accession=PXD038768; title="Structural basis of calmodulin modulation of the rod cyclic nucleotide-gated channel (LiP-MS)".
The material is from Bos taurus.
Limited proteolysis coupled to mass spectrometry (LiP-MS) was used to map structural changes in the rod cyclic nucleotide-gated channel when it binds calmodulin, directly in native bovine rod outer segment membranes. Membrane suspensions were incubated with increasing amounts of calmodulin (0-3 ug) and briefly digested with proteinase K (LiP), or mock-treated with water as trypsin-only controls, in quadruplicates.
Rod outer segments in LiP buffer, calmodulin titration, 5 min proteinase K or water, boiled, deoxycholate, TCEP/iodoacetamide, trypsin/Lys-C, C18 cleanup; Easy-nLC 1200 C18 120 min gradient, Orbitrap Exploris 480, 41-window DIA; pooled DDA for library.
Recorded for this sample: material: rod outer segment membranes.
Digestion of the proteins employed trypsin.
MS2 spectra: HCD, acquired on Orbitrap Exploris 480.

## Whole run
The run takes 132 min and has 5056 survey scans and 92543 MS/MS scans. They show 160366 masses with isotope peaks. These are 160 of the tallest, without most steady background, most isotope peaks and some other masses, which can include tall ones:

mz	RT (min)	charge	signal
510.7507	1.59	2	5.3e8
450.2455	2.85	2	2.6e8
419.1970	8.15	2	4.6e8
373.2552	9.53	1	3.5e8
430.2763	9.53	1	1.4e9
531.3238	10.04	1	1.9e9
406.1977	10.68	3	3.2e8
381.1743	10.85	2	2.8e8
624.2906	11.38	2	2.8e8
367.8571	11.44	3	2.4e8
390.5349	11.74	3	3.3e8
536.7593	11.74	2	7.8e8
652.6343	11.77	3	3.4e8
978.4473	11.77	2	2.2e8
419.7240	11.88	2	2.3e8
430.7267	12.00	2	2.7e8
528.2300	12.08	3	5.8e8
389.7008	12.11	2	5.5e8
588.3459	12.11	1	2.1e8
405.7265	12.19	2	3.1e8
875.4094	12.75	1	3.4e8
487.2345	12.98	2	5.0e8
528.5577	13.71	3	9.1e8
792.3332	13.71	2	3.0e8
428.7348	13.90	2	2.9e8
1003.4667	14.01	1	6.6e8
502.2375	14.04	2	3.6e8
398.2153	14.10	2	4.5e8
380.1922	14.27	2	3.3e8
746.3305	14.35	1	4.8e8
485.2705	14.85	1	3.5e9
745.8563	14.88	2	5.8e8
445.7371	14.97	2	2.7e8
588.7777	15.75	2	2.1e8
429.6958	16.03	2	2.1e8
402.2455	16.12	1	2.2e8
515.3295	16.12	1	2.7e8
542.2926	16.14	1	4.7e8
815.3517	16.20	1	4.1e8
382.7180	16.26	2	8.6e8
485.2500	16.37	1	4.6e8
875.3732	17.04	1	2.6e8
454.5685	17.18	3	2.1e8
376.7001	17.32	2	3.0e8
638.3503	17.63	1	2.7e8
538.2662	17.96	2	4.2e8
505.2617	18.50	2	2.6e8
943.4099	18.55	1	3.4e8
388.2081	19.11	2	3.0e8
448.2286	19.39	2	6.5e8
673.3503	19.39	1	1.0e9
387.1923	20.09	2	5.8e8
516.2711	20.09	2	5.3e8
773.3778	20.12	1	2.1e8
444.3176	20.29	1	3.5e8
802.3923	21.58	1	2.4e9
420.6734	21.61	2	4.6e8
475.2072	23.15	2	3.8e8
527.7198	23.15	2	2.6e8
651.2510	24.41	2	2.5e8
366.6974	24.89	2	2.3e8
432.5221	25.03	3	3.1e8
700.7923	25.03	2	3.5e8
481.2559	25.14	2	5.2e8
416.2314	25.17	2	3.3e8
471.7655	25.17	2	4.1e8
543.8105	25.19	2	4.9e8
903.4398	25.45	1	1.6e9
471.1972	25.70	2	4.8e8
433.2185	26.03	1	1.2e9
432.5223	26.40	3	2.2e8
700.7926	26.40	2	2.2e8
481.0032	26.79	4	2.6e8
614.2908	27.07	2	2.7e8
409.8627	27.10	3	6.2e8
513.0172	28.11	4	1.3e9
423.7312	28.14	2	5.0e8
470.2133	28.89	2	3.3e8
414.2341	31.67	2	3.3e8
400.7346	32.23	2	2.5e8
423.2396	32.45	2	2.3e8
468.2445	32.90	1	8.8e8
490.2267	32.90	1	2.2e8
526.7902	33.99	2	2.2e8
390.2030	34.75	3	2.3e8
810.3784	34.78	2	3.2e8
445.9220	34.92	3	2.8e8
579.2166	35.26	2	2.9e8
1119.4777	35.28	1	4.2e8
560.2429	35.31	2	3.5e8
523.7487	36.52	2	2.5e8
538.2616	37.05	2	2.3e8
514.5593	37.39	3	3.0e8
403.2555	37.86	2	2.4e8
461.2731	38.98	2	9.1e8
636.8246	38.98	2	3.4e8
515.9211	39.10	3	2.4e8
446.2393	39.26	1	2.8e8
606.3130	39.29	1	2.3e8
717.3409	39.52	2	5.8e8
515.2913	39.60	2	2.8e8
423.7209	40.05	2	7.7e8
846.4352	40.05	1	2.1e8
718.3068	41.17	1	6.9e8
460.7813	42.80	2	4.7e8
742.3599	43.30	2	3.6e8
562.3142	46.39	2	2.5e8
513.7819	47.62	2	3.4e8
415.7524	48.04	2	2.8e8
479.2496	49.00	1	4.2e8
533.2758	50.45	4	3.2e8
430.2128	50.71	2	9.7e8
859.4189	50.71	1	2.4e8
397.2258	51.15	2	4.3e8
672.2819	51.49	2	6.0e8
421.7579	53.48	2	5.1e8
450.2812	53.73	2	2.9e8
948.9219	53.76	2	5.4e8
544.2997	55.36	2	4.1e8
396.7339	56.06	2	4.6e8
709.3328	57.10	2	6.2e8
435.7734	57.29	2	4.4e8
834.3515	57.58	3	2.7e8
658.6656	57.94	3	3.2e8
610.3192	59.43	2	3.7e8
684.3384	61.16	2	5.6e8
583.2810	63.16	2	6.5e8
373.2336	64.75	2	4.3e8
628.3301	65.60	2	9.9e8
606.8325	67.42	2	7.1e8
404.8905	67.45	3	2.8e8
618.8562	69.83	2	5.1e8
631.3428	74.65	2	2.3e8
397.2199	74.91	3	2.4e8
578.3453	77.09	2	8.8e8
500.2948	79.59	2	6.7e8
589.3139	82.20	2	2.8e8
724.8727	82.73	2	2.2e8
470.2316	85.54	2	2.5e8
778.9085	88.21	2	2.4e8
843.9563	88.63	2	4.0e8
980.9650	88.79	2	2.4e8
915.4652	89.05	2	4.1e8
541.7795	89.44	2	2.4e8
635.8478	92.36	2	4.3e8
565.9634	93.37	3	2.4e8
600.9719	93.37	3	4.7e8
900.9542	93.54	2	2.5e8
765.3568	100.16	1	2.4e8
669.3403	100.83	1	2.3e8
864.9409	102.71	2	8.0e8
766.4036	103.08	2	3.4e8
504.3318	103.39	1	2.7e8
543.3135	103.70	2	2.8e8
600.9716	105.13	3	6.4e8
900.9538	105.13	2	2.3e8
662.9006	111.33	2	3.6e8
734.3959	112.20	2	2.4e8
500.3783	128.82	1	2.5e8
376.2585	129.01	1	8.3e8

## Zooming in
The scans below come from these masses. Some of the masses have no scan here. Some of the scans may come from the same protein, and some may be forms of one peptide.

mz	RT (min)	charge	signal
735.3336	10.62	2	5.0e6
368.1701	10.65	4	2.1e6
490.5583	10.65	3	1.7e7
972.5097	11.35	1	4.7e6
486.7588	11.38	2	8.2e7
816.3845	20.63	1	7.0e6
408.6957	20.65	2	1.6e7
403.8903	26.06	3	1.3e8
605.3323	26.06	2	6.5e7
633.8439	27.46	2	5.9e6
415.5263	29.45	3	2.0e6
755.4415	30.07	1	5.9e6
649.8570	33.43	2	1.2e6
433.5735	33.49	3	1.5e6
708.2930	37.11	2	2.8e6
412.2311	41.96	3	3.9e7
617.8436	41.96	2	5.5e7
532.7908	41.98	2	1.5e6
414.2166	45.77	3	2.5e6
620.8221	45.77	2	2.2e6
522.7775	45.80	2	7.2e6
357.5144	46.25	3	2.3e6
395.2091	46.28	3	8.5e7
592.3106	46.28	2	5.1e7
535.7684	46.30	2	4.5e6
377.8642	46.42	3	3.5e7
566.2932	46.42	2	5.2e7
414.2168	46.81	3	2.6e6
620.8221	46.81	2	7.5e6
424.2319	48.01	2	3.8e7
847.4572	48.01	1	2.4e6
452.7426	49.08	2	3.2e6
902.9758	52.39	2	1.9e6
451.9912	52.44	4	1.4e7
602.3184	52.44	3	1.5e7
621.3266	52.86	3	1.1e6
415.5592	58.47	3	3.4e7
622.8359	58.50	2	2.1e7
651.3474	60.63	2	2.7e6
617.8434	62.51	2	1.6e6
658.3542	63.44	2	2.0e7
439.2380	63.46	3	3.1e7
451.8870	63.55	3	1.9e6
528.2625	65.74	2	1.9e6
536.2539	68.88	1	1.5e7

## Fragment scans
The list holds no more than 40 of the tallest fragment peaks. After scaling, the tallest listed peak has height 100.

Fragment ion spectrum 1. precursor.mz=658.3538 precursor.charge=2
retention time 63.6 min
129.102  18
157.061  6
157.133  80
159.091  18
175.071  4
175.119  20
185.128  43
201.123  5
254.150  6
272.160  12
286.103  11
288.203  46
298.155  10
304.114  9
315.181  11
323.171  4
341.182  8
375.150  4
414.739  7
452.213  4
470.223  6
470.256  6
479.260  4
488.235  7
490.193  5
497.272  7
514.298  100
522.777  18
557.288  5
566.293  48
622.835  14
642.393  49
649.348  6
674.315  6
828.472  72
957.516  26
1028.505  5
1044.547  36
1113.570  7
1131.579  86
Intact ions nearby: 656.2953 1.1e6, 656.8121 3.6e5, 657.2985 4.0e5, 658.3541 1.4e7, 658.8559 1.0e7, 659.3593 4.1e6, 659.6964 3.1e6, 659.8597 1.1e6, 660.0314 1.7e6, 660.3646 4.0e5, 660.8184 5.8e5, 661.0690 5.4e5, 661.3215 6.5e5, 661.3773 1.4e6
Candidate peptides:
  ALSSEWKPEIR (prob. 0.99)
Explained peaks:
- SS-H2O internal, 157.06
- a2, 157.13
- imm W, 159.09
- SS internal, 175.07
- y1, 175.12
- b2, 185.13
- LS internal, 201.12
- b3-H2O, 254.15
- b3, 272.16
- SSE-H2O internal, 286.10
- y2, 288.20
- SSE internal, 304.11
- WK internal, 315.18
- b4-H2O, 341.18
- y6++, 414.74
- b5-H2O, 470.22
- y7-H2O++, 470.26
- y7++, 479.26
- b5, 488.24
- SSEW internal, 490.19
- y4-NH3, 497.27
- y4, 514.30
- y8++, 522.78
- y9-H2O++, 557.29
- y9++, 566.29
- y10++, 622.84
- y5, 642.39
- precursor-H2O++, 649.35
- b6, 674.32
- y6, 828.47
- y7, 957.52
- b9, 1028.51
- y8, 1044.55
- y9-H2O, 1113.57
- y9, 1131.58

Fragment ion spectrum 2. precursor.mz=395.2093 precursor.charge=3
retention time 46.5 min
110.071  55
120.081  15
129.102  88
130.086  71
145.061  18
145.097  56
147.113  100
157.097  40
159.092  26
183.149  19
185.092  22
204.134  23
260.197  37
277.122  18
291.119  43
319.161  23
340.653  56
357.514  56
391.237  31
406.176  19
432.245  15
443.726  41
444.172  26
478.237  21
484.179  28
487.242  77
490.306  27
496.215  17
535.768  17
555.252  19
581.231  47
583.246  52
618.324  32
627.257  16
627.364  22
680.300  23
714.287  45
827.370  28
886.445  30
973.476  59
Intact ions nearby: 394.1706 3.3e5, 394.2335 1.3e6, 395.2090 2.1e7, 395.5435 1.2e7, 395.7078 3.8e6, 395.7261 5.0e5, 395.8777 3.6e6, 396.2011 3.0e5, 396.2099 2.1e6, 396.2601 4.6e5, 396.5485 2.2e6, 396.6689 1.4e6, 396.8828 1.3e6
Candidate peptides:
  LPSGSDHVMLK (prob. 0.99)
Explained peaks:
- imm H, 110.07
- y1-H2O, 129.10
- y1-NH3, 130.09
- SG internal, 145.06
- y1, 147.11
- PS-CO internal, 157.10
- a2, 183.15
- PS internal, 185.09
- y2, 260.20
- y10+++, 357.51
- y3, 391.24
- y8++, 443.73
- PSGSD internal, 444.17
- y9-H2O++, 478.24
- y9++, 487.24
- y4, 490.31
- y10++, 535.77
- PSGSDH internal, 581.23
- y5, 627.36
- y8, 886.45
- y9, 973.48

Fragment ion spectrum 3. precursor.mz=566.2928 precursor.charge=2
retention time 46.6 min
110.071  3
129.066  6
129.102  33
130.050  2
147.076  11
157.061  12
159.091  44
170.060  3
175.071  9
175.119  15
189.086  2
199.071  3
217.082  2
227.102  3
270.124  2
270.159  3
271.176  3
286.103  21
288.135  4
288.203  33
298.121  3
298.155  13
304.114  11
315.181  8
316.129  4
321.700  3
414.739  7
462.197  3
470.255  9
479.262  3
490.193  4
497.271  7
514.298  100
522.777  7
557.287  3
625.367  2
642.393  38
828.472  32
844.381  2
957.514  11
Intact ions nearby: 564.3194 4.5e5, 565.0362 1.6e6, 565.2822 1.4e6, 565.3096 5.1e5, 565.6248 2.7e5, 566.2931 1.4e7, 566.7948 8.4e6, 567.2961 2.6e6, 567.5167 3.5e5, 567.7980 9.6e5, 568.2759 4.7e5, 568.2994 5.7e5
Against scan 1, this peptide measures about 184.12 Da lighter. The peaks in common include that scan's y2, y4, y5, y6, y6++, y7, y7++ and y8++. Moved by the same mass: that scan's b5 to 304.11 (b3 here), b6 to 490.19 (b4 here), b9 to 844.38 (b7 here).
Candidate peptides:
  SSEWKPEIR (prob. 0.99)
Explained peaks:
- a2, 147.08
- b2-H2O, 157.06
- imm W, 159.09
- b2, 175.07
- y1, 175.12
- SE-CO internal, 189.09
- SE-H2O internal, 199.07
- SE internal, 217.08
- PE internal, 227.10
- y2-NH3, 271.18
- b3-H2O, 286.10
- EW-CO internal, 288.14
- y2, 288.20
- EW-H2O internal, 298.12
- b3, 304.11
- WK internal, 315.18
- EW internal, 316.13
- y5++, 321.70
- y6++, 414.74
- a4, 462.20
- y7-H2O++, 470.26
- y7++, 479.26
- b4, 490.19
- y4-NH3, 497.27
- y4, 514.30
- y8++, 522.78
- precursor-H2O++, 557.29
- y5-NH3, 625.37
- y5, 642.39
- y6, 828.47
- b7, 844.38
- y7, 957.51

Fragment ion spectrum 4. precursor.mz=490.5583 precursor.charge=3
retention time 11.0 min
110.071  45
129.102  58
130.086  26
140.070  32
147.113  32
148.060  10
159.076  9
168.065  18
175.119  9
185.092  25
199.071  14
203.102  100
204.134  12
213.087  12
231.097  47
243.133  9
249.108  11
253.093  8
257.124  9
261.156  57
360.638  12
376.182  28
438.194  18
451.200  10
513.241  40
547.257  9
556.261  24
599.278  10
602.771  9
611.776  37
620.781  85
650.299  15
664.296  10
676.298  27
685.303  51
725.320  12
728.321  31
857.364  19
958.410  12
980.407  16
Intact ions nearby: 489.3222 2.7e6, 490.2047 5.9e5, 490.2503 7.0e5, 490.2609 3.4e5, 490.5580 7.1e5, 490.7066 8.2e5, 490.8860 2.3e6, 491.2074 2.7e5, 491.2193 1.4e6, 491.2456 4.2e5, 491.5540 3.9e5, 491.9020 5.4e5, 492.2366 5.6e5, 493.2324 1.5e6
Candidate peptides:
  TEEERTPNHDGGK (prob. 0.99)
Explained peaks:
- imm H, 110.07
- y1-H2O, 129.10
- y1-NH3, 130.09
- y1, 147.11
- a2, 203.10
- y2, 204.13
- b2-H2O, 213.09
- b2, 231.10
- HD internal, 253.09
- y5++, 257.12
- y3, 261.16
- y4, 376.18
- y5, 513.24
- y10-NH3++, 547.26
- y11-NH3++, 611.78
- y12-NH3++, 676.30
- b6-H2O, 728.32

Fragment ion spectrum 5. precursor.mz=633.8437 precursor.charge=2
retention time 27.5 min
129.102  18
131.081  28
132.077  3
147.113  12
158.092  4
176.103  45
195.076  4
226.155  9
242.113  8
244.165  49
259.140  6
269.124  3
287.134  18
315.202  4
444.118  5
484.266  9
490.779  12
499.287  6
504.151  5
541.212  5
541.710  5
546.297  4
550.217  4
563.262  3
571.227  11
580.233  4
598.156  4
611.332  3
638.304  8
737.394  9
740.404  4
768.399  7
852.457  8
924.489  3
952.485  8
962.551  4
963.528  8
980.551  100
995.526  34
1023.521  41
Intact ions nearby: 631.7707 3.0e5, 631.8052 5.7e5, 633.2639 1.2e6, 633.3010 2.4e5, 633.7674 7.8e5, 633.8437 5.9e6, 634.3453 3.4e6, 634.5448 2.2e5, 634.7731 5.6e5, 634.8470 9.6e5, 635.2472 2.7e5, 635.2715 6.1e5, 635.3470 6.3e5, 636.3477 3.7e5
Candidate peptides:
  (cam)-TQPVREPSAPK (prob. 0.65)
Explained peaks:
- y1-H2O, 129.10
- a1, 131.08
- y1, 147.11
- y2-H2O, 226.16
- y2, 244.17
- a2, 259.14
- b2-H2O, 269.12
- b2, 287.13
- y3, 315.20
- y9++, 490.78
- y5, 499.29
- y10-NH3++, 546.30
- a6, 740.40
- b6, 768.40
- a8, 924.49
- b8, 952.49
- y9-NH3, 963.53
- y9, 980.55
- a9, 995.53
- b9, 1023.52

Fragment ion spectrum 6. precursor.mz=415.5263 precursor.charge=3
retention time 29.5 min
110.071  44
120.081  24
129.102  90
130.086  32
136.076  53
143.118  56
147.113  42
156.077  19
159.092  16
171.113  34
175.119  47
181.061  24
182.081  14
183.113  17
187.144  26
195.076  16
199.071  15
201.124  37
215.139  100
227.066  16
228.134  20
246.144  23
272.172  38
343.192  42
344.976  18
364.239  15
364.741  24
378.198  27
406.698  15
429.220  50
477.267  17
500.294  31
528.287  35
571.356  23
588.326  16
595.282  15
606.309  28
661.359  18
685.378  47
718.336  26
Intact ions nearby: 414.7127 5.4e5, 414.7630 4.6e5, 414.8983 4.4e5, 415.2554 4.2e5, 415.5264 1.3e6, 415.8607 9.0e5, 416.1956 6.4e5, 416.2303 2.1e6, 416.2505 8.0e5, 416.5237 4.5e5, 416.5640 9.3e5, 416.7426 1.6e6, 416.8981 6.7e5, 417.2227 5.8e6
Candidate peptides:
  QDDGGSPIRHY (prob. 0.70)
Explained peaks:
- imm H, 110.07
- imm Y, 136.08
- y1, 182.08
- b2-NH3, 227.07
- y5++, 343.19
- y6-NH3++, 378.20
- y7-NH3++, 406.70
- y4, 588.33
- y5, 685.38

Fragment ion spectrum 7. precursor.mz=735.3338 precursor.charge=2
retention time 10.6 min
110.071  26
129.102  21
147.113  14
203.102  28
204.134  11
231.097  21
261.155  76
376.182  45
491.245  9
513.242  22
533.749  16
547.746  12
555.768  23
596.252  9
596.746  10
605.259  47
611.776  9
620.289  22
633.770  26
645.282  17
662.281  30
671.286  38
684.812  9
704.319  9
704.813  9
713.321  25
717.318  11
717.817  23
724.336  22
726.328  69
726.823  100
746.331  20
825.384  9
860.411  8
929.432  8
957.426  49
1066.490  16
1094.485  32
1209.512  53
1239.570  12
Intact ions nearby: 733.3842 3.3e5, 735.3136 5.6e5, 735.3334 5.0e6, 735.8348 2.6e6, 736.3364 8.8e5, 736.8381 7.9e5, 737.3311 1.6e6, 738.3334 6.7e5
Same neutral mass as scan 4, in a different charge state and at about the same time. Recurring here: that scan's b2, y1, y2, y3, y4 and y5.
Candidate peptides:
  TEEERTPNHDGGK (prob. 0.99)
Explained peaks:
- imm H, 110.07
- y1-H2O, 129.10
- y1, 147.11
- a2, 203.10
- y2, 204.13
- b2, 231.10
- y3, 261.16
- y4, 376.18
- y9++, 491.25
- y5, 513.24
- b9++, 547.75
- y10++, 555.77
- b10-H2O++, 596.25
- b10-NH3++, 596.75
- b10++, 605.26
- y11-NH3++, 611.78
- y11++, 620.29
- b11++, 633.77
- b5, 645.28
- b12++, 662.28
- y12++, 684.81
- y7, 724.34
- precursor-H2O++, 726.33
- precursor-NH3++, 726.82
- b6, 746.33
- y8, 825.38
- a8, 929.43
- b8, 957.43
- a9, 1066.49
- b9, 1094.49
- b10, 1209.51
- y11, 1239.57

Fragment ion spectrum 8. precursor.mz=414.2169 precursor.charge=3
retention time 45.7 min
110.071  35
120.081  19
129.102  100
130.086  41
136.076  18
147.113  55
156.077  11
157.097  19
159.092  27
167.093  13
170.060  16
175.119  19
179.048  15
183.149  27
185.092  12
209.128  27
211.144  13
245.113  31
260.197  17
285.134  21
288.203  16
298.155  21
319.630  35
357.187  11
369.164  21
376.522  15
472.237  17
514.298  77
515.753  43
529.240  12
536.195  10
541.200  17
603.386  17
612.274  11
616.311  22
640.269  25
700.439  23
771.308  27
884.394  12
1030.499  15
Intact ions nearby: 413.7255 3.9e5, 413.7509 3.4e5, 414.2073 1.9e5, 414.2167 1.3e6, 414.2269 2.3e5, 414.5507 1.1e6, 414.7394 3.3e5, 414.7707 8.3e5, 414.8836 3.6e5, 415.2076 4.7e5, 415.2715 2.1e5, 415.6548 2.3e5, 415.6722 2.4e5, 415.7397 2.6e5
Candidate peptides:
  LPSGSDH(cam)VMLK (prob. 0.30)
Explained peaks:
- imm H, 110.07
- y1-H2O, 129.10
- y1-NH3, 130.09
- y1, 147.11
- a2, 183.15
- b2, 211.14
- y2, 260.20
- y10+++, 376.52
- y8++, 472.24
- y9++, 515.75
- y9, 1030.50

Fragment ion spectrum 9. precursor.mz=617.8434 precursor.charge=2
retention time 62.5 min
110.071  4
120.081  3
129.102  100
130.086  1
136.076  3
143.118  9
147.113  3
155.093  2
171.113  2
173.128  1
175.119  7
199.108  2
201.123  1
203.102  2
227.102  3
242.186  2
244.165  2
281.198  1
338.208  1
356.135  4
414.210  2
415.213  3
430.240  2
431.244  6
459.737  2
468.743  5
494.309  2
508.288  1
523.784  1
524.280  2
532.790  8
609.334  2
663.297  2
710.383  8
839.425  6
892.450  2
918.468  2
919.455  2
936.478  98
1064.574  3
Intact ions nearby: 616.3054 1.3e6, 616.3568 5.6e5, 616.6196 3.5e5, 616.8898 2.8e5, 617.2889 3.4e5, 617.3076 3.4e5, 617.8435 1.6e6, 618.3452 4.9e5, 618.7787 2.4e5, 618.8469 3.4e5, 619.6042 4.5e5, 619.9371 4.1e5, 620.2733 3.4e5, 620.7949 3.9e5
Candidate peptides:
  GLKPETTYAVR (prob. 0.99)
Explained peaks:
- imm Y, 136.08
- a2, 143.12
- b2, 171.11
- y1, 175.12
- PE-CO internal, 199.11
- TT internal, 203.10
- PE internal, 227.10
- LK internal, 242.19
- b3-H2O, 281.20
- y8-H2O++, 459.74
- y8++, 468.74
- y4, 508.29
- y9-H2O++, 523.78
- y9-NH3++, 524.28
- y9++, 532.79
- y5, 609.33
- PETTYA internal, 663.30
- y6, 710.38
- y7, 839.43
- y8-H2O, 918.47
- y8-NH3, 919.46
- y8, 936.48
- y9, 1064.57

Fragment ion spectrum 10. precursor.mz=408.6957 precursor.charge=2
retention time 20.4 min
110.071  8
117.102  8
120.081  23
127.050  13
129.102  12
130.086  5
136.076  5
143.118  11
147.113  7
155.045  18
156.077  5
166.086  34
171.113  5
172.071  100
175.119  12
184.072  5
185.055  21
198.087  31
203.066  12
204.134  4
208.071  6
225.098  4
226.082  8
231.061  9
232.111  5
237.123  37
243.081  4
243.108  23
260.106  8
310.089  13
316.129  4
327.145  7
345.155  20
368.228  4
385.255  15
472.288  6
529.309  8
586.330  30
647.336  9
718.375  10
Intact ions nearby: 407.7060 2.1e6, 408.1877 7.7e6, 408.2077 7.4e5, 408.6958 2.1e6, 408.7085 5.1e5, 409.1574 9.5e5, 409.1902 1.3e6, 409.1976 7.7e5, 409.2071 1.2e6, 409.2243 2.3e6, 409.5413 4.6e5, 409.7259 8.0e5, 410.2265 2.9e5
Candidate peptides:
  DDGGSPIR (prob. 0.99)
Explained peaks:
- y1, 175.12
- a2, 203.07
- b2, 231.06
- y3-NH3, 368.23
- y3, 385.26
- y4, 472.29
- y5, 529.31
- y6, 586.33

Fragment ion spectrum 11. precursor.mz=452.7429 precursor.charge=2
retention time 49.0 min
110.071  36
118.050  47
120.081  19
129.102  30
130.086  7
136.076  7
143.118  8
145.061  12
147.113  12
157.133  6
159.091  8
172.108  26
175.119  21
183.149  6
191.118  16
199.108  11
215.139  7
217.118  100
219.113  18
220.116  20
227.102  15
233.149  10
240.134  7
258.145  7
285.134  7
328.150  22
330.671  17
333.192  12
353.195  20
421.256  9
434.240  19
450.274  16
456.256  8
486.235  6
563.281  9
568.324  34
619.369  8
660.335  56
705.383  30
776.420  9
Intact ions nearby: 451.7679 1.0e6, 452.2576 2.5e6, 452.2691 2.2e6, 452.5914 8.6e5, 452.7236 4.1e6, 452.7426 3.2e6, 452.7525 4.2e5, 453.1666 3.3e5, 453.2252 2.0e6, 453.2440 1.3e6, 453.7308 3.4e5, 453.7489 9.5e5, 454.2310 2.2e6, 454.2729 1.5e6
Candidate peptides:
  (cam)-AAHFVFR (prob. 0.80)
Explained peaks:
- imm H, 110.07
- imm F, 120.08
- a2, 172.11
- y1, 175.12
- y5++, 353.20
- y3, 421.26
- y4, 568.32
- y5, 705.38
- y6, 776.42

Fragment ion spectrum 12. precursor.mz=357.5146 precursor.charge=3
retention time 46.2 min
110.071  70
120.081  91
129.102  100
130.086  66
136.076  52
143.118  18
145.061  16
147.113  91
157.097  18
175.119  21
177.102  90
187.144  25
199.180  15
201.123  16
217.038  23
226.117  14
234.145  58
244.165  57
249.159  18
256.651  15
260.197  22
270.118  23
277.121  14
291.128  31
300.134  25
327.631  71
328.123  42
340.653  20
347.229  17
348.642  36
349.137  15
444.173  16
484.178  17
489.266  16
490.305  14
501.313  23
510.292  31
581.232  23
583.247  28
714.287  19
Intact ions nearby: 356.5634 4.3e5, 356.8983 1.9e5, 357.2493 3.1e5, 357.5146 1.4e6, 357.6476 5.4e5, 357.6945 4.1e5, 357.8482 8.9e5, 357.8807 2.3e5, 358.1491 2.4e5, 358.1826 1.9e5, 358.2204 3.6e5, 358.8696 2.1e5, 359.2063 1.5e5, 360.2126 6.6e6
Relative to scan 2, this peptide measures about 113.08 Da lighter. The two peak together, so the shorter may have broken off the longer in the ion source. The peaks in common include that scan's y1, y2 and y4.
Candidate peptides:
  PSGSDHVMLK (prob. 0.99)
Explained peaks:
- imm H, 110.07
- y1-H2O, 129.10
- y1-NH3, 130.09
- y1, 147.11
- a2, 157.10
- y2, 260.20
- b7++, 340.65
- b5, 444.17
- y4, 490.31
- b6, 581.23

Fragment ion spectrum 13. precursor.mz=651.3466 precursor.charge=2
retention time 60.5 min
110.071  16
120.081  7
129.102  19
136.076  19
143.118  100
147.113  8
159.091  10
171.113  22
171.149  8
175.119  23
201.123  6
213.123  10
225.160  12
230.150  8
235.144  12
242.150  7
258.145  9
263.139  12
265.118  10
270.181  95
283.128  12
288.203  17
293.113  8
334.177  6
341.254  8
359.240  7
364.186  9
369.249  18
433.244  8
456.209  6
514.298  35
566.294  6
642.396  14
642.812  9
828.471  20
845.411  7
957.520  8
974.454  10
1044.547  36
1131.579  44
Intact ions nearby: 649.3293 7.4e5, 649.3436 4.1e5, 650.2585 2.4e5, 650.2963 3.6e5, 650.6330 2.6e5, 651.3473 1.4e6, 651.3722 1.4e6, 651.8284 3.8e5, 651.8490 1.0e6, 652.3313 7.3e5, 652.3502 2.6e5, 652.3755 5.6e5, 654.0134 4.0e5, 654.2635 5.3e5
Against scan 1, this peptide measures about 14.01 Da lighter. Shared peaks include scan 1's y2, y4, y5, y6, y7, y8, y9 and y9++. Shifted by that mass: that scan's b2 to 171.11 (b1 here), b3 to 258.15 (b2 here).
Candidate peptides:
  (cam)-LSSEWKPEIR (prob. 0.85)
Explained peaks:
- a1, 143.12
- imm W, 159.09
- b1, 171.11
- y1, 175.12
- a2, 230.15
- b2, 258.15
- y2, 288.20
- b4-H2O, 456.21
- y4, 514.30
- y9++, 566.29
- y5, 642.40
- y6, 828.47
- y7, 957.52
- y8, 1044.55
- y9, 1131.58

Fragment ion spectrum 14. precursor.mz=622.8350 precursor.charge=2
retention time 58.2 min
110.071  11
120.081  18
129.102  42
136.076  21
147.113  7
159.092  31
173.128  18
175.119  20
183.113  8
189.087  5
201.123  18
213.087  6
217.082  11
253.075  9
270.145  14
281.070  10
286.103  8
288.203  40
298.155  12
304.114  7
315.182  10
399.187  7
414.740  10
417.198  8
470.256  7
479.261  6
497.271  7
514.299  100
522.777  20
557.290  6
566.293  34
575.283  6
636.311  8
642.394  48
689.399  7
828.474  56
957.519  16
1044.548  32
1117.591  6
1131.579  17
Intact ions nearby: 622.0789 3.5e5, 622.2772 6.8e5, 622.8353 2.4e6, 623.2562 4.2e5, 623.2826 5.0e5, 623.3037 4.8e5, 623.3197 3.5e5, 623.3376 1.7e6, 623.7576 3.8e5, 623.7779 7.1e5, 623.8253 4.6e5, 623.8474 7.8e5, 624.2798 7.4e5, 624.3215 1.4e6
Against scan 13, the neutral mass is about 57.02 Da lighter. Recurring here: scan 13's y2, y4, y5, y6, y7, y8, y9 and y9++. Moved by the same mass: scan 13's b2 to 201.12.
Candidate peptides:
  LSSEWKPEIR (prob. 0.99)
Explained peaks:
- imm W, 159.09
- a2, 173.13
- y1, 175.12
- b2-H2O, 183.11
- SE-CO internal, 189.09
- b2, 201.12
- SE internal, 217.08
- b3-H2O, 270.15
- SSE-H2O internal, 286.10
- y2, 288.20
- SSE internal, 304.11
- WK internal, 315.18
- b4-H2O, 399.19
- y6++, 414.74
- b4, 417.20
- y7-H2O++, 470.26
- y7++, 479.26
- y4-NH3, 497.27
- y4, 514.30
- y8++, 522.78
- y9-H2O++, 557.29
- y9++, 566.29
- y5, 642.39
- y6, 828.47
- y7, 957.52
- y8, 1044.55
- y9, 1131.58

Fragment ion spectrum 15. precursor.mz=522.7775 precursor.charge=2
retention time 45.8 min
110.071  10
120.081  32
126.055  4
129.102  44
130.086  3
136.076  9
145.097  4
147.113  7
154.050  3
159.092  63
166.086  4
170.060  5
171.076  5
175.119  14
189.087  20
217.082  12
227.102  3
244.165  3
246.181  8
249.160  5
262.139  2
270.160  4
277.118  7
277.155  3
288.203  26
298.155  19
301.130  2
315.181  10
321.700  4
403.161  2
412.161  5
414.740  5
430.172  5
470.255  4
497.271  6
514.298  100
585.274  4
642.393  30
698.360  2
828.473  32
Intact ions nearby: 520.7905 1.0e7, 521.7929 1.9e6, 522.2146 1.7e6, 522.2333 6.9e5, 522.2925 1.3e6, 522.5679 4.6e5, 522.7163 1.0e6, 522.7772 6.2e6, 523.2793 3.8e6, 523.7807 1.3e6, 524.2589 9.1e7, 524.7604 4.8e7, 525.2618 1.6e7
Compared with scan 3, this peptide measures about 87.03 Da lighter. The peaks in common include scan 3's y1, y2, y4, y5, y5++, y6 and y6++. Shifted by that mass: scan 3's b3 to 217.08 (b2 here), b4 to 403.16 (b3 here).
Candidate peptides:
  SEWKPEIR (prob. 0.98)
Explained peaks:
- imm W, 159.09
- y1, 175.12
- a2, 189.09
- b2, 217.08
- PE internal, 227.10
- y2, 288.20
- WK internal, 315.18
- y5++, 321.70
- b3, 403.16
- y6++, 414.74
- y7-H2O++, 470.26
- y4-NH3, 497.27
- y4, 514.30
- y5, 642.39
- y6, 828.47

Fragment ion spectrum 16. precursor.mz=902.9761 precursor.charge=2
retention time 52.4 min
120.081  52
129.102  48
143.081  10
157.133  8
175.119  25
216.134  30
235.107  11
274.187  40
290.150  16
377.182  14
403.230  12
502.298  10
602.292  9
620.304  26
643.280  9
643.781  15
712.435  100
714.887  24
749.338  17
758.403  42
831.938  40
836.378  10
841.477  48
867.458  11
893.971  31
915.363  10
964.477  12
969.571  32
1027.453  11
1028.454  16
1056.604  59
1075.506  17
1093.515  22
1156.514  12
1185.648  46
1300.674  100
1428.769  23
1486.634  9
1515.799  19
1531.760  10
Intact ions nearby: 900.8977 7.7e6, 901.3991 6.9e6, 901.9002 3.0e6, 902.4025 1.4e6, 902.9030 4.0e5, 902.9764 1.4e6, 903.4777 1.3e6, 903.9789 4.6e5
Candidate peptides:
  AAFSKDESKEPIVEVR (prob. 0.99)
Explained peaks:
- imm F, 120.08
- b2, 143.08
- y1, 175.12
- SK internal, 216.13
- FS internal, 235.11
- y2, 274.19
- b3, 290.15
- b4, 377.18
- y3, 403.23
- y4, 502.30
- b6-H2O, 602.29
- b6, 620.30
- y6, 712.44
- y12++, 714.89
- y13++, 758.40
- y14++, 831.94
- b8, 836.38
- y7, 841.48
- y15++, 867.46
- precursor-H2O++, 893.97
- b9, 964.48
- y8, 969.57
- y9, 1056.60
- b10-H2O, 1075.51
- b10, 1093.52
- y10, 1185.65
- y11, 1300.67
- y12, 1428.77
- y13, 1515.80
- b14, 1531.76

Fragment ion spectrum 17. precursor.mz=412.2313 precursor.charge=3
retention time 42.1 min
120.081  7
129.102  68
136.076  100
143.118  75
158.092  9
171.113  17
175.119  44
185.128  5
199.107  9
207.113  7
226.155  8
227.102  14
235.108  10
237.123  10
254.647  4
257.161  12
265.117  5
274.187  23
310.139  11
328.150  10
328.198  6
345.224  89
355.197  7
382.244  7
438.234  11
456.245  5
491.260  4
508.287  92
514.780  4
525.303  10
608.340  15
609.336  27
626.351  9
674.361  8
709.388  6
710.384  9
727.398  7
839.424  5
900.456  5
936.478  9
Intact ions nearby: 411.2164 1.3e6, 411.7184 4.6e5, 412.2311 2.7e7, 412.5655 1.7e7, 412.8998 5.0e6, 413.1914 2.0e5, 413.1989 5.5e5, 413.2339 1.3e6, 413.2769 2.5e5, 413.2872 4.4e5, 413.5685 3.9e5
Same neutral mass as scan 9, in a different charge state, but 20 min earlier. Shared peaks include that scan's b2, y1, y4, y5, y6, y7 and y8.
Candidate peptides:
  GLKPETTYAVR (prob. 0.99)
Explained peaks:
- imm Y, 136.08
- a2, 143.12
- y1-NH3, 158.09
- b2, 171.11
- y1, 175.12
- PE-CO internal, 199.11
- YA-CO internal, 207.11
- KP internal, 226.16
- PE internal, 227.10
- YA internal, 235.11
- TY-CO internal, 237.12
- y4++, 254.65
- y2-NH3, 257.16
- TY internal, 265.12
- y2, 274.19
- PET-H2O internal, 310.14
- PET internal, 328.15
- y3-NH3, 328.20
- y3, 345.22
- b7-H2O++, 355.20
- KPET internal, 456.25
- y4-NH3, 491.26
- y4, 508.29
- b5, 525.30
- b6-H2O, 608.34
- y5, 609.34
- b6, 626.35
- b7-H2O, 709.39
- y6, 710.38
- b7, 727.40
- y7, 839.42
- y8, 936.48

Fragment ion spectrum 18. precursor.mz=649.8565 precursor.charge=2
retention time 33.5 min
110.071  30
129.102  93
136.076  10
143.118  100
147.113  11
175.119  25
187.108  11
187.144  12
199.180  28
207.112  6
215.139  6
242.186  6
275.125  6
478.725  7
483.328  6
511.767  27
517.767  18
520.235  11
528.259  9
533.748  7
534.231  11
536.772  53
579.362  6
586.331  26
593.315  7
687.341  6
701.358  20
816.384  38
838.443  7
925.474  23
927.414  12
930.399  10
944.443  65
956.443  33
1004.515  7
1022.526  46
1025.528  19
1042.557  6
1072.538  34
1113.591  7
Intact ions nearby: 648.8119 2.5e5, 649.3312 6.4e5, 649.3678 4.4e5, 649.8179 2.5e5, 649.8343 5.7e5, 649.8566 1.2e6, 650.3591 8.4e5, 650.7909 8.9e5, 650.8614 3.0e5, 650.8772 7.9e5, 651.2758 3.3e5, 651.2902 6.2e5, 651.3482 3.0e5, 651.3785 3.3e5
Candidate peptides:
  LIKQDDGGSPIR (prob. 0.99)
Explained peaks:
- y1, 175.12
- a2, 199.18
- b4, 483.33
- y10-NH3++, 528.26
- y10++, 536.77
- y6, 586.33
- y11++, 593.32
- y7, 701.36
- y8, 816.38
- y9-NH3, 927.41
- y9, 944.44
- y10, 1072.54

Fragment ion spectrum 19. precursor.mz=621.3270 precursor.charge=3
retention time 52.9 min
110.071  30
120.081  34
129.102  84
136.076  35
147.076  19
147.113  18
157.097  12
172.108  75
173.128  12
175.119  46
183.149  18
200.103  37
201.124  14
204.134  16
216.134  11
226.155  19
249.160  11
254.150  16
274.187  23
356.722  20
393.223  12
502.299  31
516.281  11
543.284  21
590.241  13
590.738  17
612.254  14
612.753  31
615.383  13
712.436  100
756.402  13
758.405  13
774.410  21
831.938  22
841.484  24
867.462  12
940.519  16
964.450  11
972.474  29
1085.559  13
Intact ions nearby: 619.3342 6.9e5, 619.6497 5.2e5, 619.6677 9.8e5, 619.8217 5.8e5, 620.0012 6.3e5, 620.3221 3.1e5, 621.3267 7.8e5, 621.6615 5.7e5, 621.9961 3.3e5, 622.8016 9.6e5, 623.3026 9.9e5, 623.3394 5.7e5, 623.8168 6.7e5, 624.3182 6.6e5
Against scan 16, the neutral mass is about 57.02 Da heavier. Recurring here: scan 16's y1, y2, y4, y6, y7, y13++, y14++ and y15++. Moved by the same mass: scan 16's b2 to 200.10.
Candidate peptides:
  (cam)-AAFSKDESKEPIVEVR (prob. 0.85)
Explained peaks:
- imm F, 120.08
- a2, 172.11
- y1, 175.12
- b2, 200.10
- SK internal, 216.13
- y2, 274.19
- y6++, 356.72
- y4, 502.30
- y5, 615.38
- y6, 712.44
- y13++, 758.41
- y14++, 831.94
- y7, 841.48
- y15++, 867.46

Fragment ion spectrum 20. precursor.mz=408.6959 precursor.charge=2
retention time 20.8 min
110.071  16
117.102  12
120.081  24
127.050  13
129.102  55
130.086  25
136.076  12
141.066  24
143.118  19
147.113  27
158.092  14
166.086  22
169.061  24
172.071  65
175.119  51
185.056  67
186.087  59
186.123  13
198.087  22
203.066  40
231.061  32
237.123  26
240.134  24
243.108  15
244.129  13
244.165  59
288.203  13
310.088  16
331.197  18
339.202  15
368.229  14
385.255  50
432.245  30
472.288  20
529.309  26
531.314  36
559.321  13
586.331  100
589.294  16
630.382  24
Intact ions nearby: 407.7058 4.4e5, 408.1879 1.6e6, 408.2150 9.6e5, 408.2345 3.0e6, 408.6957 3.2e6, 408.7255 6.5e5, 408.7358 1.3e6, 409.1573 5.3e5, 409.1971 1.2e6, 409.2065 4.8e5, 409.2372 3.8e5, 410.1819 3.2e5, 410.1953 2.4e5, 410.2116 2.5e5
The same precursor as scan 10 and at about the same time. Recurring here: that scan's b2, y1, y3, y4, y5 and y6.
Candidate peptides:
  DDGGSPIR (prob. 0.99)
Explained peaks:
- y1-NH3, 158.09
- y1, 175.12
- a2, 203.07
- b2, 231.06
- y2, 288.20
- y3-NH3, 368.23
- y3, 385.26
- y4, 472.29
- y5, 529.31
- y6, 586.33

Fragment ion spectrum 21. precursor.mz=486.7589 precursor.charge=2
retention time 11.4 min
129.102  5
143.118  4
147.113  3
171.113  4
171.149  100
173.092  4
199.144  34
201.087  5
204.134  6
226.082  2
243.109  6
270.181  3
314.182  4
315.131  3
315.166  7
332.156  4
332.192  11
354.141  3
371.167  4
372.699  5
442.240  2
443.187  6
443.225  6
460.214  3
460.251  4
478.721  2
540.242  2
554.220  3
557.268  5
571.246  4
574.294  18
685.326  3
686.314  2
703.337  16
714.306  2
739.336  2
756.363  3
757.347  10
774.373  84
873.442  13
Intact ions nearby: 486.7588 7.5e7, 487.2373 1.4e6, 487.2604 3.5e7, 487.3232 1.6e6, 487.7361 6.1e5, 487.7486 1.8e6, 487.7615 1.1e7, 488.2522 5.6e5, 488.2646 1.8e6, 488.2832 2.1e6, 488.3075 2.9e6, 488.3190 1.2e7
Candidate peptides:
  VVAENQQGK (prob. 0.99)
Explained peaks:
- y1-H2O, 129.10
- VA-CO internal, 143.12
- y1, 147.11
- VA internal, 171.11
- a2, 171.15
- AE-CO internal, 173.09
- b2, 199.14
- AE internal, 201.09
- y2, 204.13
- NQ internal, 243.11
- b3, 270.18
- y3-H2O, 314.18
- AEN internal, 315.13
- y3-NH3, 315.17
- y3, 332.19
- NQQ internal, 371.17
- y4-H2O, 442.24
- AENQ internal, 443.19
- y4-NH3, 443.23
- y4, 460.25
- y5-NH3, 557.27
- y5, 574.29
- y6-H2O, 685.33
- y6-NH3, 686.31
- y6, 703.34
- y7-H2O, 756.36
- y7-NH3, 757.35
- y7, 774.37
- y8, 873.44

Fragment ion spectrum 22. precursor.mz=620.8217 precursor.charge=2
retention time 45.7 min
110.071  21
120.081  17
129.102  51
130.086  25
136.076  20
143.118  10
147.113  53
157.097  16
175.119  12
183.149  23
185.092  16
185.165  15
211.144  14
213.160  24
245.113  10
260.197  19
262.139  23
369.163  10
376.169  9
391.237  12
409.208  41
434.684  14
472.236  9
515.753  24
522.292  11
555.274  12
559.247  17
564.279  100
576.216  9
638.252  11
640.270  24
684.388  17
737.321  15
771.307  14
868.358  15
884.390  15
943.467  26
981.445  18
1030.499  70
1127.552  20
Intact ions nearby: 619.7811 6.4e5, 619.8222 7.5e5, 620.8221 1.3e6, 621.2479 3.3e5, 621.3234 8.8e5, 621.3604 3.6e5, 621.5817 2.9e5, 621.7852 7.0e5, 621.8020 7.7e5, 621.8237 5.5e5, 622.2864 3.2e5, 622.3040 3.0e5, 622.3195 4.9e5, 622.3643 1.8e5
Compared with scan 2, the neutral mass is about 57.02 Da heavier. Recurring here: that scan's y1, y2 and y3. Shifted by that mass, divided by the ion's charge: scan 2's y5 to 684.39, y8 to 943.47, y8++ to 472.24, y9 to 1030.50, y9++ to 515.75.
Candidate peptides:
  LPSGSDH(cam)VMLK (prob. 0.75)
Explained peaks:
- imm H, 110.07
- y1-H2O, 129.10
- y1-NH3, 130.09
- y1, 147.11
- PS-CO internal, 157.10
- a2, 183.15
- PS internal, 185.09
- b2, 211.14
- y2, 260.20
- b7++, 376.17
- y3, 391.24
- y8++, 472.24
- y9++, 515.75
- y10-H2O++, 555.27
- y10++, 564.28
- PSGSDH(cam) internal, 638.25
- y5, 684.39
- y8, 943.47
- b9, 981.45
- y9, 1030.50
- y10, 1127.55

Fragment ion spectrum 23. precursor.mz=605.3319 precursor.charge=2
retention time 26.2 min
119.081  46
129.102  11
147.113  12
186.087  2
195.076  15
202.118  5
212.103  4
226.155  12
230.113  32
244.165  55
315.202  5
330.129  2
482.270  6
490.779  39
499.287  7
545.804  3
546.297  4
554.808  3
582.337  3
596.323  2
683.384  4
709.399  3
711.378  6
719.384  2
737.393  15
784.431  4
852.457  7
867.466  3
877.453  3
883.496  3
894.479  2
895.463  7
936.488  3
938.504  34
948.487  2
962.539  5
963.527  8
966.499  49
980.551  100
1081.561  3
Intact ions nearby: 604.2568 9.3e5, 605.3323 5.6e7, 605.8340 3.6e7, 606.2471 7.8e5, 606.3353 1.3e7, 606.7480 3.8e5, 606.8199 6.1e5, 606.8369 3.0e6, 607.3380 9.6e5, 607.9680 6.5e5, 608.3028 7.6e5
Candidate peptides:
  TQPVREPSAPK (prob. 0.99)
Explained peaks:
- y1-H2O, 129.10
- y1, 147.11
- a2, 202.12
- b2-H2O, 212.10
- y2-H2O, 226.16
- b2, 230.11
- y2, 244.17
- y3, 315.20
- PVRE internal, 482.27
- y9++, 490.78
- y5, 499.29
- y10-H2O++, 545.80
- y10-NH3++, 546.30
- y10++, 554.81
- b5, 582.34
- precursor-H2O++, 596.32
- a6, 683.38
- b6, 711.38
- y7, 784.43
- a8, 867.47
- b8-H2O, 877.45
- y8, 883.50
- b8, 895.46
- a9, 938.50
- b9-H2O, 948.49
- y9-H2O, 962.54
- y9-NH3, 963.53
- b9, 966.50
- y9, 980.55

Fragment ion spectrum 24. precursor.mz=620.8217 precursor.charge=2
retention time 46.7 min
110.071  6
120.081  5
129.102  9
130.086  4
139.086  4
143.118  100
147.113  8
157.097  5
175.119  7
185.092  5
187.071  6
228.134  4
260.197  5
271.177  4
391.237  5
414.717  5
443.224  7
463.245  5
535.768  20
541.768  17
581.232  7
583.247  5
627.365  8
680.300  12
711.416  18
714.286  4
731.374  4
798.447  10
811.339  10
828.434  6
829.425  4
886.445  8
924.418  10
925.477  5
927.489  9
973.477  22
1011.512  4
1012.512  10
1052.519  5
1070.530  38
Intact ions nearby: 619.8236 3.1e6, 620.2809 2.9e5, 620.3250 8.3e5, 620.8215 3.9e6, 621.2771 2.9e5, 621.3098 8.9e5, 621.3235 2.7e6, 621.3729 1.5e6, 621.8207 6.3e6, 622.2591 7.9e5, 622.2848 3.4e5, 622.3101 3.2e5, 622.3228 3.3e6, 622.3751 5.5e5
Compared with scan 2, this peptide measures about 57.02 Da heavier. The peaks in common include scan 2's y1, y2, y3, y5, y8, y9 and y10++.
Candidate peptides:
  (cam)-LPSGSDHVMLK (prob. 0.90)
Explained peaks:
- imm H, 110.07
- y1-H2O, 129.10
- y1-NH3, 130.09
- a1, 143.12
- y1, 147.11
- PS-CO internal, 157.10
- PS internal, 185.09
- y2, 260.20
- y3, 391.24
- y10++, 535.77
- PSGSDH internal, 581.23
- y5, 627.37
- y7, 829.43
- y8, 886.45
- y9, 973.48
- y10-H2O, 1052.52
- y10, 1070.53

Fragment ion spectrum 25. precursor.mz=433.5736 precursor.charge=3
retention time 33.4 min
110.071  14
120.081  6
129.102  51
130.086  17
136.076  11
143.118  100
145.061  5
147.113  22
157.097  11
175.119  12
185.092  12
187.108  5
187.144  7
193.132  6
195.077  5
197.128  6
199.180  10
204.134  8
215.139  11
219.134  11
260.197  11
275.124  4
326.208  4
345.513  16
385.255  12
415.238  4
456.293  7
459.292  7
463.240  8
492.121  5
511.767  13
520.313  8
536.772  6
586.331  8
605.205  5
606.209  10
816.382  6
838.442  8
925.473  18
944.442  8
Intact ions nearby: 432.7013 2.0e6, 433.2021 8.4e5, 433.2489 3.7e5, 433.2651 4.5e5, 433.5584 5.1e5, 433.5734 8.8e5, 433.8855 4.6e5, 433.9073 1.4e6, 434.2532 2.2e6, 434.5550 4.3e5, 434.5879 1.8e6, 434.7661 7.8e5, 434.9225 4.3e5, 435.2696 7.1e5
The same neutral mass as scan 18, at another charge and at about the same time. Recurring here: scan 18's y1, y6, y8, y9 and y10++.
Candidate peptides:
  LIKQDDGGSPIR (prob. 0.90)
Explained peaks:
- y1, 175.12
- y3++, 193.13
- a2, 199.18
- y3, 385.26
- y10++, 536.77
- y6, 586.33
- y8, 816.38
- y9, 944.44

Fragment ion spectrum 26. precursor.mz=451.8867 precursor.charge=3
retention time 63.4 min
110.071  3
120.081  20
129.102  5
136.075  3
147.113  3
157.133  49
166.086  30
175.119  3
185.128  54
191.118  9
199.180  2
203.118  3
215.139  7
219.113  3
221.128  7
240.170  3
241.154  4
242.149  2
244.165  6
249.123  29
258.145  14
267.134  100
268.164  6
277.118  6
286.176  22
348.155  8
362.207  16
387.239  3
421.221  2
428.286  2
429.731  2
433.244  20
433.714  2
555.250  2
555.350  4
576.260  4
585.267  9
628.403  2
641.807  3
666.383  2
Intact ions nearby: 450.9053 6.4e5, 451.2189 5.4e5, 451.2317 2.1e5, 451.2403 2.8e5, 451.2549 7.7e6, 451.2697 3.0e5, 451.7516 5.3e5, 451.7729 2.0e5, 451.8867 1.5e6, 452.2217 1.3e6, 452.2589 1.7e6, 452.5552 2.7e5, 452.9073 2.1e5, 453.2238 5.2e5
Candidate peptides: unknown

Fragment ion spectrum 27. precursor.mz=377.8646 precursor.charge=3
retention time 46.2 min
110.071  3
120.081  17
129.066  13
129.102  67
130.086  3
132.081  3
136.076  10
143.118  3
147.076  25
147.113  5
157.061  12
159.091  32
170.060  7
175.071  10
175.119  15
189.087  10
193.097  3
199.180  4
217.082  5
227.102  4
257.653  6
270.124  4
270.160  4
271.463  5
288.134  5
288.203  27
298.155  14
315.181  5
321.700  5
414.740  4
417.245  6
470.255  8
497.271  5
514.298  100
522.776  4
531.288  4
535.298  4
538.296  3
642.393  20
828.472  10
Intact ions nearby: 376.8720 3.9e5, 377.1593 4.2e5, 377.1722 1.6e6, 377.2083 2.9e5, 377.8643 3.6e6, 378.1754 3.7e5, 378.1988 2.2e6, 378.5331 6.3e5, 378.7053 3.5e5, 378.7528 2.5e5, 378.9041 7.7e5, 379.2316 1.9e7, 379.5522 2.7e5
Same neutral mass as scan 3, at another charge and at about the same time. Shared peaks include scan 3's y1, y2, y4, y5, y5++, y6, y6++ and y8++.
Candidate peptides:
  SSEWKPEIR (prob. 0.99)
Explained peaks:
- a2, 147.08
- b2-H2O, 157.06
- imm W, 159.09
- b2, 175.07
- y1, 175.12
- SE-CO internal, 189.09
- SE internal, 217.08
- PE internal, 227.10
- y4++, 257.65
- y2, 288.20
- WK internal, 315.18
- y5++, 321.70
- y6++, 414.74
- y3, 417.25
- y7-H2O++, 470.26
- y4-NH3, 497.27
- y4, 514.30
- y8++, 522.78
- y5, 642.39
- y6, 828.47

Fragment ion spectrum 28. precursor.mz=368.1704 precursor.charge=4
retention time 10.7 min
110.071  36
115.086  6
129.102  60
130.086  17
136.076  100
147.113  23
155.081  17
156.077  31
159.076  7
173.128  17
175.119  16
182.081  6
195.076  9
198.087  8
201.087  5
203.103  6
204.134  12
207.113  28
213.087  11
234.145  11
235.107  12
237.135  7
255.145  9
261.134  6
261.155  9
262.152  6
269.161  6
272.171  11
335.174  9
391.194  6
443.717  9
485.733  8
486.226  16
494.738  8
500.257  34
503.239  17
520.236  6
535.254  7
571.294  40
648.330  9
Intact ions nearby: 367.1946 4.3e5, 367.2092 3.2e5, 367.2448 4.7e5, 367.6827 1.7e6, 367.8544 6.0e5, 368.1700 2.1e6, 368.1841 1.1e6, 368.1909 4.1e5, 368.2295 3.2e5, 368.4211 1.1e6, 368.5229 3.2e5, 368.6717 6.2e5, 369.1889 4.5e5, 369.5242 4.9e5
Same neutral mass as scan 7, in a different charge state and at about the same time. Shared peaks include that scan's y1, y2 and y3.
Candidate peptides:
  TEEERTPNHDGGK (prob. 0.90)
Explained peaks:
- imm H, 110.07
- y1-H2O, 129.10
- y1-NH3, 130.09
- y1, 147.11
- a2, 203.10
- y2, 204.13
- b2-H2O, 213.09
- y3, 261.16

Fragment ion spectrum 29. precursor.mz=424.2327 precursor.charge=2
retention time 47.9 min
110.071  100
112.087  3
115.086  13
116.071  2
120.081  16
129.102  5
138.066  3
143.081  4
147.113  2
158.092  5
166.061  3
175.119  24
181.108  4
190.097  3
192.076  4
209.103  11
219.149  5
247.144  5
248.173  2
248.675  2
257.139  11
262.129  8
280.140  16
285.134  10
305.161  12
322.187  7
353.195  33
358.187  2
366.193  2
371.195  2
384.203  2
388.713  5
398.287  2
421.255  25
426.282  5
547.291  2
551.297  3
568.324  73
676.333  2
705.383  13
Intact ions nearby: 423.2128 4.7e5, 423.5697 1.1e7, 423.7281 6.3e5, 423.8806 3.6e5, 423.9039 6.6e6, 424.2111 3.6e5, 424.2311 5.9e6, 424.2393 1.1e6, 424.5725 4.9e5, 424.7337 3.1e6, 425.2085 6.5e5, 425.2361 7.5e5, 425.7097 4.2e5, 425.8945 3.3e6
Candidate peptides:
  AAHFVFR (prob. 0.99)
Explained peaks:
- imm H, 110.07
- imm R-NH3, 112.09
- a2, 115.09
- imm F, 120.08
- b2, 143.08
- y1-NH3, 158.09
- y1, 175.12
- AH-CO internal, 181.11
- AH internal, 209.10
- FV-CO internal, 219.15
- FV internal, 247.14
- HF-CO internal, 257.14
- b3-H2O, 262.13
- b3, 280.14
- HF internal, 285.13
- y2-NH3, 305.16
- y2, 322.19
- y5++, 353.20
- HFV internal, 384.20
- y6++, 388.71
- y3, 421.26
- y4-NH3, 551.30
- y4, 568.32
- y5, 705.38

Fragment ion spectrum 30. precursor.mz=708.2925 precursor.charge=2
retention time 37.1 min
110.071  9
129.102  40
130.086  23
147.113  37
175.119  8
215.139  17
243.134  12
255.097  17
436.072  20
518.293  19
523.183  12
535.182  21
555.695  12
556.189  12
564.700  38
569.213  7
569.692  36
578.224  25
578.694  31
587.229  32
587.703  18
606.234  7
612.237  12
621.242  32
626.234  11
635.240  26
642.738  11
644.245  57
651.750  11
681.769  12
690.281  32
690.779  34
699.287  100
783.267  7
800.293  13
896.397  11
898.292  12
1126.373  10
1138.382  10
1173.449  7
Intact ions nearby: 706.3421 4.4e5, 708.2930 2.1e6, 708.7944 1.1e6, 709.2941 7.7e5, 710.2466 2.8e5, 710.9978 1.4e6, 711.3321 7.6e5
Candidate peptides:
  LEGQMGEDGNSIK and a calcium ion in place of two protons (+37.947 Da), position not fixed by the fragments (prob. 0.40)
Explained peaks:
- y1-H2O, 129.10
- y1-NH3, 130.09
- y1, 147.11
- a2, 215.14
- b2, 243.13
- y5, 518.29
- y11-H2O++, 578.22
- y11++, 587.23
- y12++, 651.75
- precursor-H2O++, 699.29
- b7, 783.27
- b8, 898.29
- b11-H2O, 1138.38
- y11, 1173.45

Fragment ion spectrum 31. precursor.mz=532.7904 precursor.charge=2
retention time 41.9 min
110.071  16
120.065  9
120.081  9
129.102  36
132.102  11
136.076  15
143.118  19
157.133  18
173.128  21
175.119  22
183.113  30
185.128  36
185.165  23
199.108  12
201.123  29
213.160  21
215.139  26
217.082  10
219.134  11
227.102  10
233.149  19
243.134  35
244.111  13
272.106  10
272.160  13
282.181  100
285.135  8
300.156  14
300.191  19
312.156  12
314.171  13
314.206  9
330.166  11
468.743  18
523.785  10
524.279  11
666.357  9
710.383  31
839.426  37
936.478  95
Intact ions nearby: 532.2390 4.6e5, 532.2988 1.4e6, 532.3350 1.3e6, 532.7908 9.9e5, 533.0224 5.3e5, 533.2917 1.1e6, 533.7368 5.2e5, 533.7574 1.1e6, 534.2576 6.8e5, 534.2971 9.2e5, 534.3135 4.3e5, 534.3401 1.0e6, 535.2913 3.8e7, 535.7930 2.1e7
Compared with scan 17, the neutral mass is about 170.11 Da lighter. The two peak together, so the shorter may have broken off the longer in the ion source. Recurring here: that scan's y1, y6, y7 and y8.
Candidate peptides:
  KPETTYAVR (prob. 0.99)
Explained peaks:
- imm Y, 136.08
- y1, 175.12
- y8++, 468.74
- precursor-H2O++, 523.79
- precursor-NH3++, 524.28
- y6, 710.38
- y7, 839.43
- y8, 936.48

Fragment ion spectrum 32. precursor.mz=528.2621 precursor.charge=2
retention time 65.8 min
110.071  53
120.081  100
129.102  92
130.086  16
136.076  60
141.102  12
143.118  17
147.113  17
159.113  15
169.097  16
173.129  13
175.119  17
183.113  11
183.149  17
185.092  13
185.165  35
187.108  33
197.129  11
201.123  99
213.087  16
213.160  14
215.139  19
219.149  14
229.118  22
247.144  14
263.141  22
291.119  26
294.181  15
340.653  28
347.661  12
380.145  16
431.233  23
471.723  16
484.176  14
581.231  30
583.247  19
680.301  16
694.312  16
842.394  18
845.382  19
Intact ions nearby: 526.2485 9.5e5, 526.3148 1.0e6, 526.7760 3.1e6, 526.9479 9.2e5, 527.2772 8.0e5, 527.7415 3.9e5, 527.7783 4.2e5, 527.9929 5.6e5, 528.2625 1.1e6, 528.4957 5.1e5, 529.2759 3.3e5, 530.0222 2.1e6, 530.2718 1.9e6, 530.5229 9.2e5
Compared with scan 2, the neutral mass is about 128.10 Da lighter. Shifted by that mass, divided by the ion's charge: that scan's y3 to 263.14 (y2 here), y9 to 845.38 (y8 here), y10++ to 471.72 (y9++ here).
Candidate peptides:
  LPSGSDHVML (prob. 0.60)
Explained peaks:
- imm H, 110.07
- a2, 183.15
- y2, 263.14
- b7++, 347.66
- y9++, 471.72
- b7, 694.31
- y8, 845.38

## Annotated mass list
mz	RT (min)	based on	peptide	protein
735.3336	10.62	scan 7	TEEERTPNHDGGK	NCAM1
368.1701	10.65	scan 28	TEEERTPNHDGGK	NCAM1
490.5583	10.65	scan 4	TEEERTPNHDGGK	NCAM1
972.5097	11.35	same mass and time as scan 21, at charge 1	VVAENQQGK	NCAM1
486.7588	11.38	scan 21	VVAENQQGK	NCAM1
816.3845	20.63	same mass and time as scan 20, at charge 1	DDGGSPIR	NCAM1
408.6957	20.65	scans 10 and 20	DDGGSPIR	NCAM1
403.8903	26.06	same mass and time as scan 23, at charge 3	TQPVREPSAPK	NCAM1
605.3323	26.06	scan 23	TQPVREPSAPK	NCAM1
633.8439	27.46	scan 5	(cam)-TQPVREPSAPK (uncertain)	NCAM1, if the peptide is right
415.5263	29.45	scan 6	QDDGGSPIRHY (uncertain)	NCAM1, if the peptide is right
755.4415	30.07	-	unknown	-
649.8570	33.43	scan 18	LIKQDDGGSPIR	NCAM1
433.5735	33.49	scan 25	LIKQDDGGSPIR	NCAM1
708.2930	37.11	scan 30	LEGQMGEDGNSIK + a calcium ion in place of two protons (+37.947 Da) (site open) (only a guess)	NCAM1, if the peptide is right
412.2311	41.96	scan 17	GLKPETTYAVR	NCAM1
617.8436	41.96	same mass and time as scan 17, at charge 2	GLKPETTYAVR	NCAM1
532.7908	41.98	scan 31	KPETTYAVR	NCAM1
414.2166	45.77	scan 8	LPSGSDH(cam)VMLK (only a guess)	NCAM1, if the peptide is right
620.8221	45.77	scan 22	LPSGSDH(cam)VMLK (uncertain)	NCAM1, if the peptide is right
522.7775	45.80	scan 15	SEWKPEIR	NCAM1
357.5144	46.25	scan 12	PSGSDHVMLK	NCAM1
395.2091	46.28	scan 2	LPSGSDHVMLK	NCAM1
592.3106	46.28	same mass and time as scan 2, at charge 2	LPSGSDHVMLK	NCAM1
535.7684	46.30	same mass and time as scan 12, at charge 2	PSGSDHVMLK	NCAM1
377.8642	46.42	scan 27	SSEWKPEIR	NCAM1
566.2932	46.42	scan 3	SSEWKPEIR	NCAM1
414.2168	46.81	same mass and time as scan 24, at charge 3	(cam)-LPSGSDHVMLK	NCAM1
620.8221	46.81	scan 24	(cam)-LPSGSDHVMLK	NCAM1
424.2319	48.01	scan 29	AAHFVFR	NCAM1
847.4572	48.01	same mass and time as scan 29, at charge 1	AAHFVFR	NCAM1
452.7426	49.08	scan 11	(cam)-AAHFVFR (uncertain)	NCAM1, if the peptide is right
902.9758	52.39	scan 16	AAFSKDESKEPIVEVR	NCAM1
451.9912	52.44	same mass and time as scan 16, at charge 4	AAFSKDESKEPIVEVR	NCAM1
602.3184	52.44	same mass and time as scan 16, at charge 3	AAFSKDESKEPIVEVR	NCAM1
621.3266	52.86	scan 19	(cam)-AAFSKDESKEPIVEVR	NCAM1
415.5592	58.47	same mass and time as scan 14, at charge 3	LSSEWKPEIR	NCAM1
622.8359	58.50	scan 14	LSSEWKPEIR	NCAM1
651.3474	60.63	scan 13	(cam)-LSSEWKPEIR	NCAM1
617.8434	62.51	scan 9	GLKPETTYAVR	NCAM1
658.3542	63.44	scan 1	ALSSEWKPEIR	NCAM1
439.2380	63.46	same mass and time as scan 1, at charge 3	ALSSEWKPEIR	NCAM1
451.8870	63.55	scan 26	unknown	-
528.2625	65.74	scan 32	LPSGSDHVML (uncertain)	NCAM1, if the peptide is right
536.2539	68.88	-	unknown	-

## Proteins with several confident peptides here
- Scans 1, 2, 3, 4, 7, 9, 10, 12, 13, 14, 15, 16, 17, 18, 19, 20, 21, 23, 24, 25, 27, 28, 29 and 31: 15 peptides of Neural cell adhesion molecule 1 (NCAM1, P31836). These scans cover residues 574-584, 604-614, 630-641, 649-670, 682-690, 693-699 and 775-803 of its 853 residues. Scans 5, 6, 8, 11, 22, 30 and 32 may belong here too.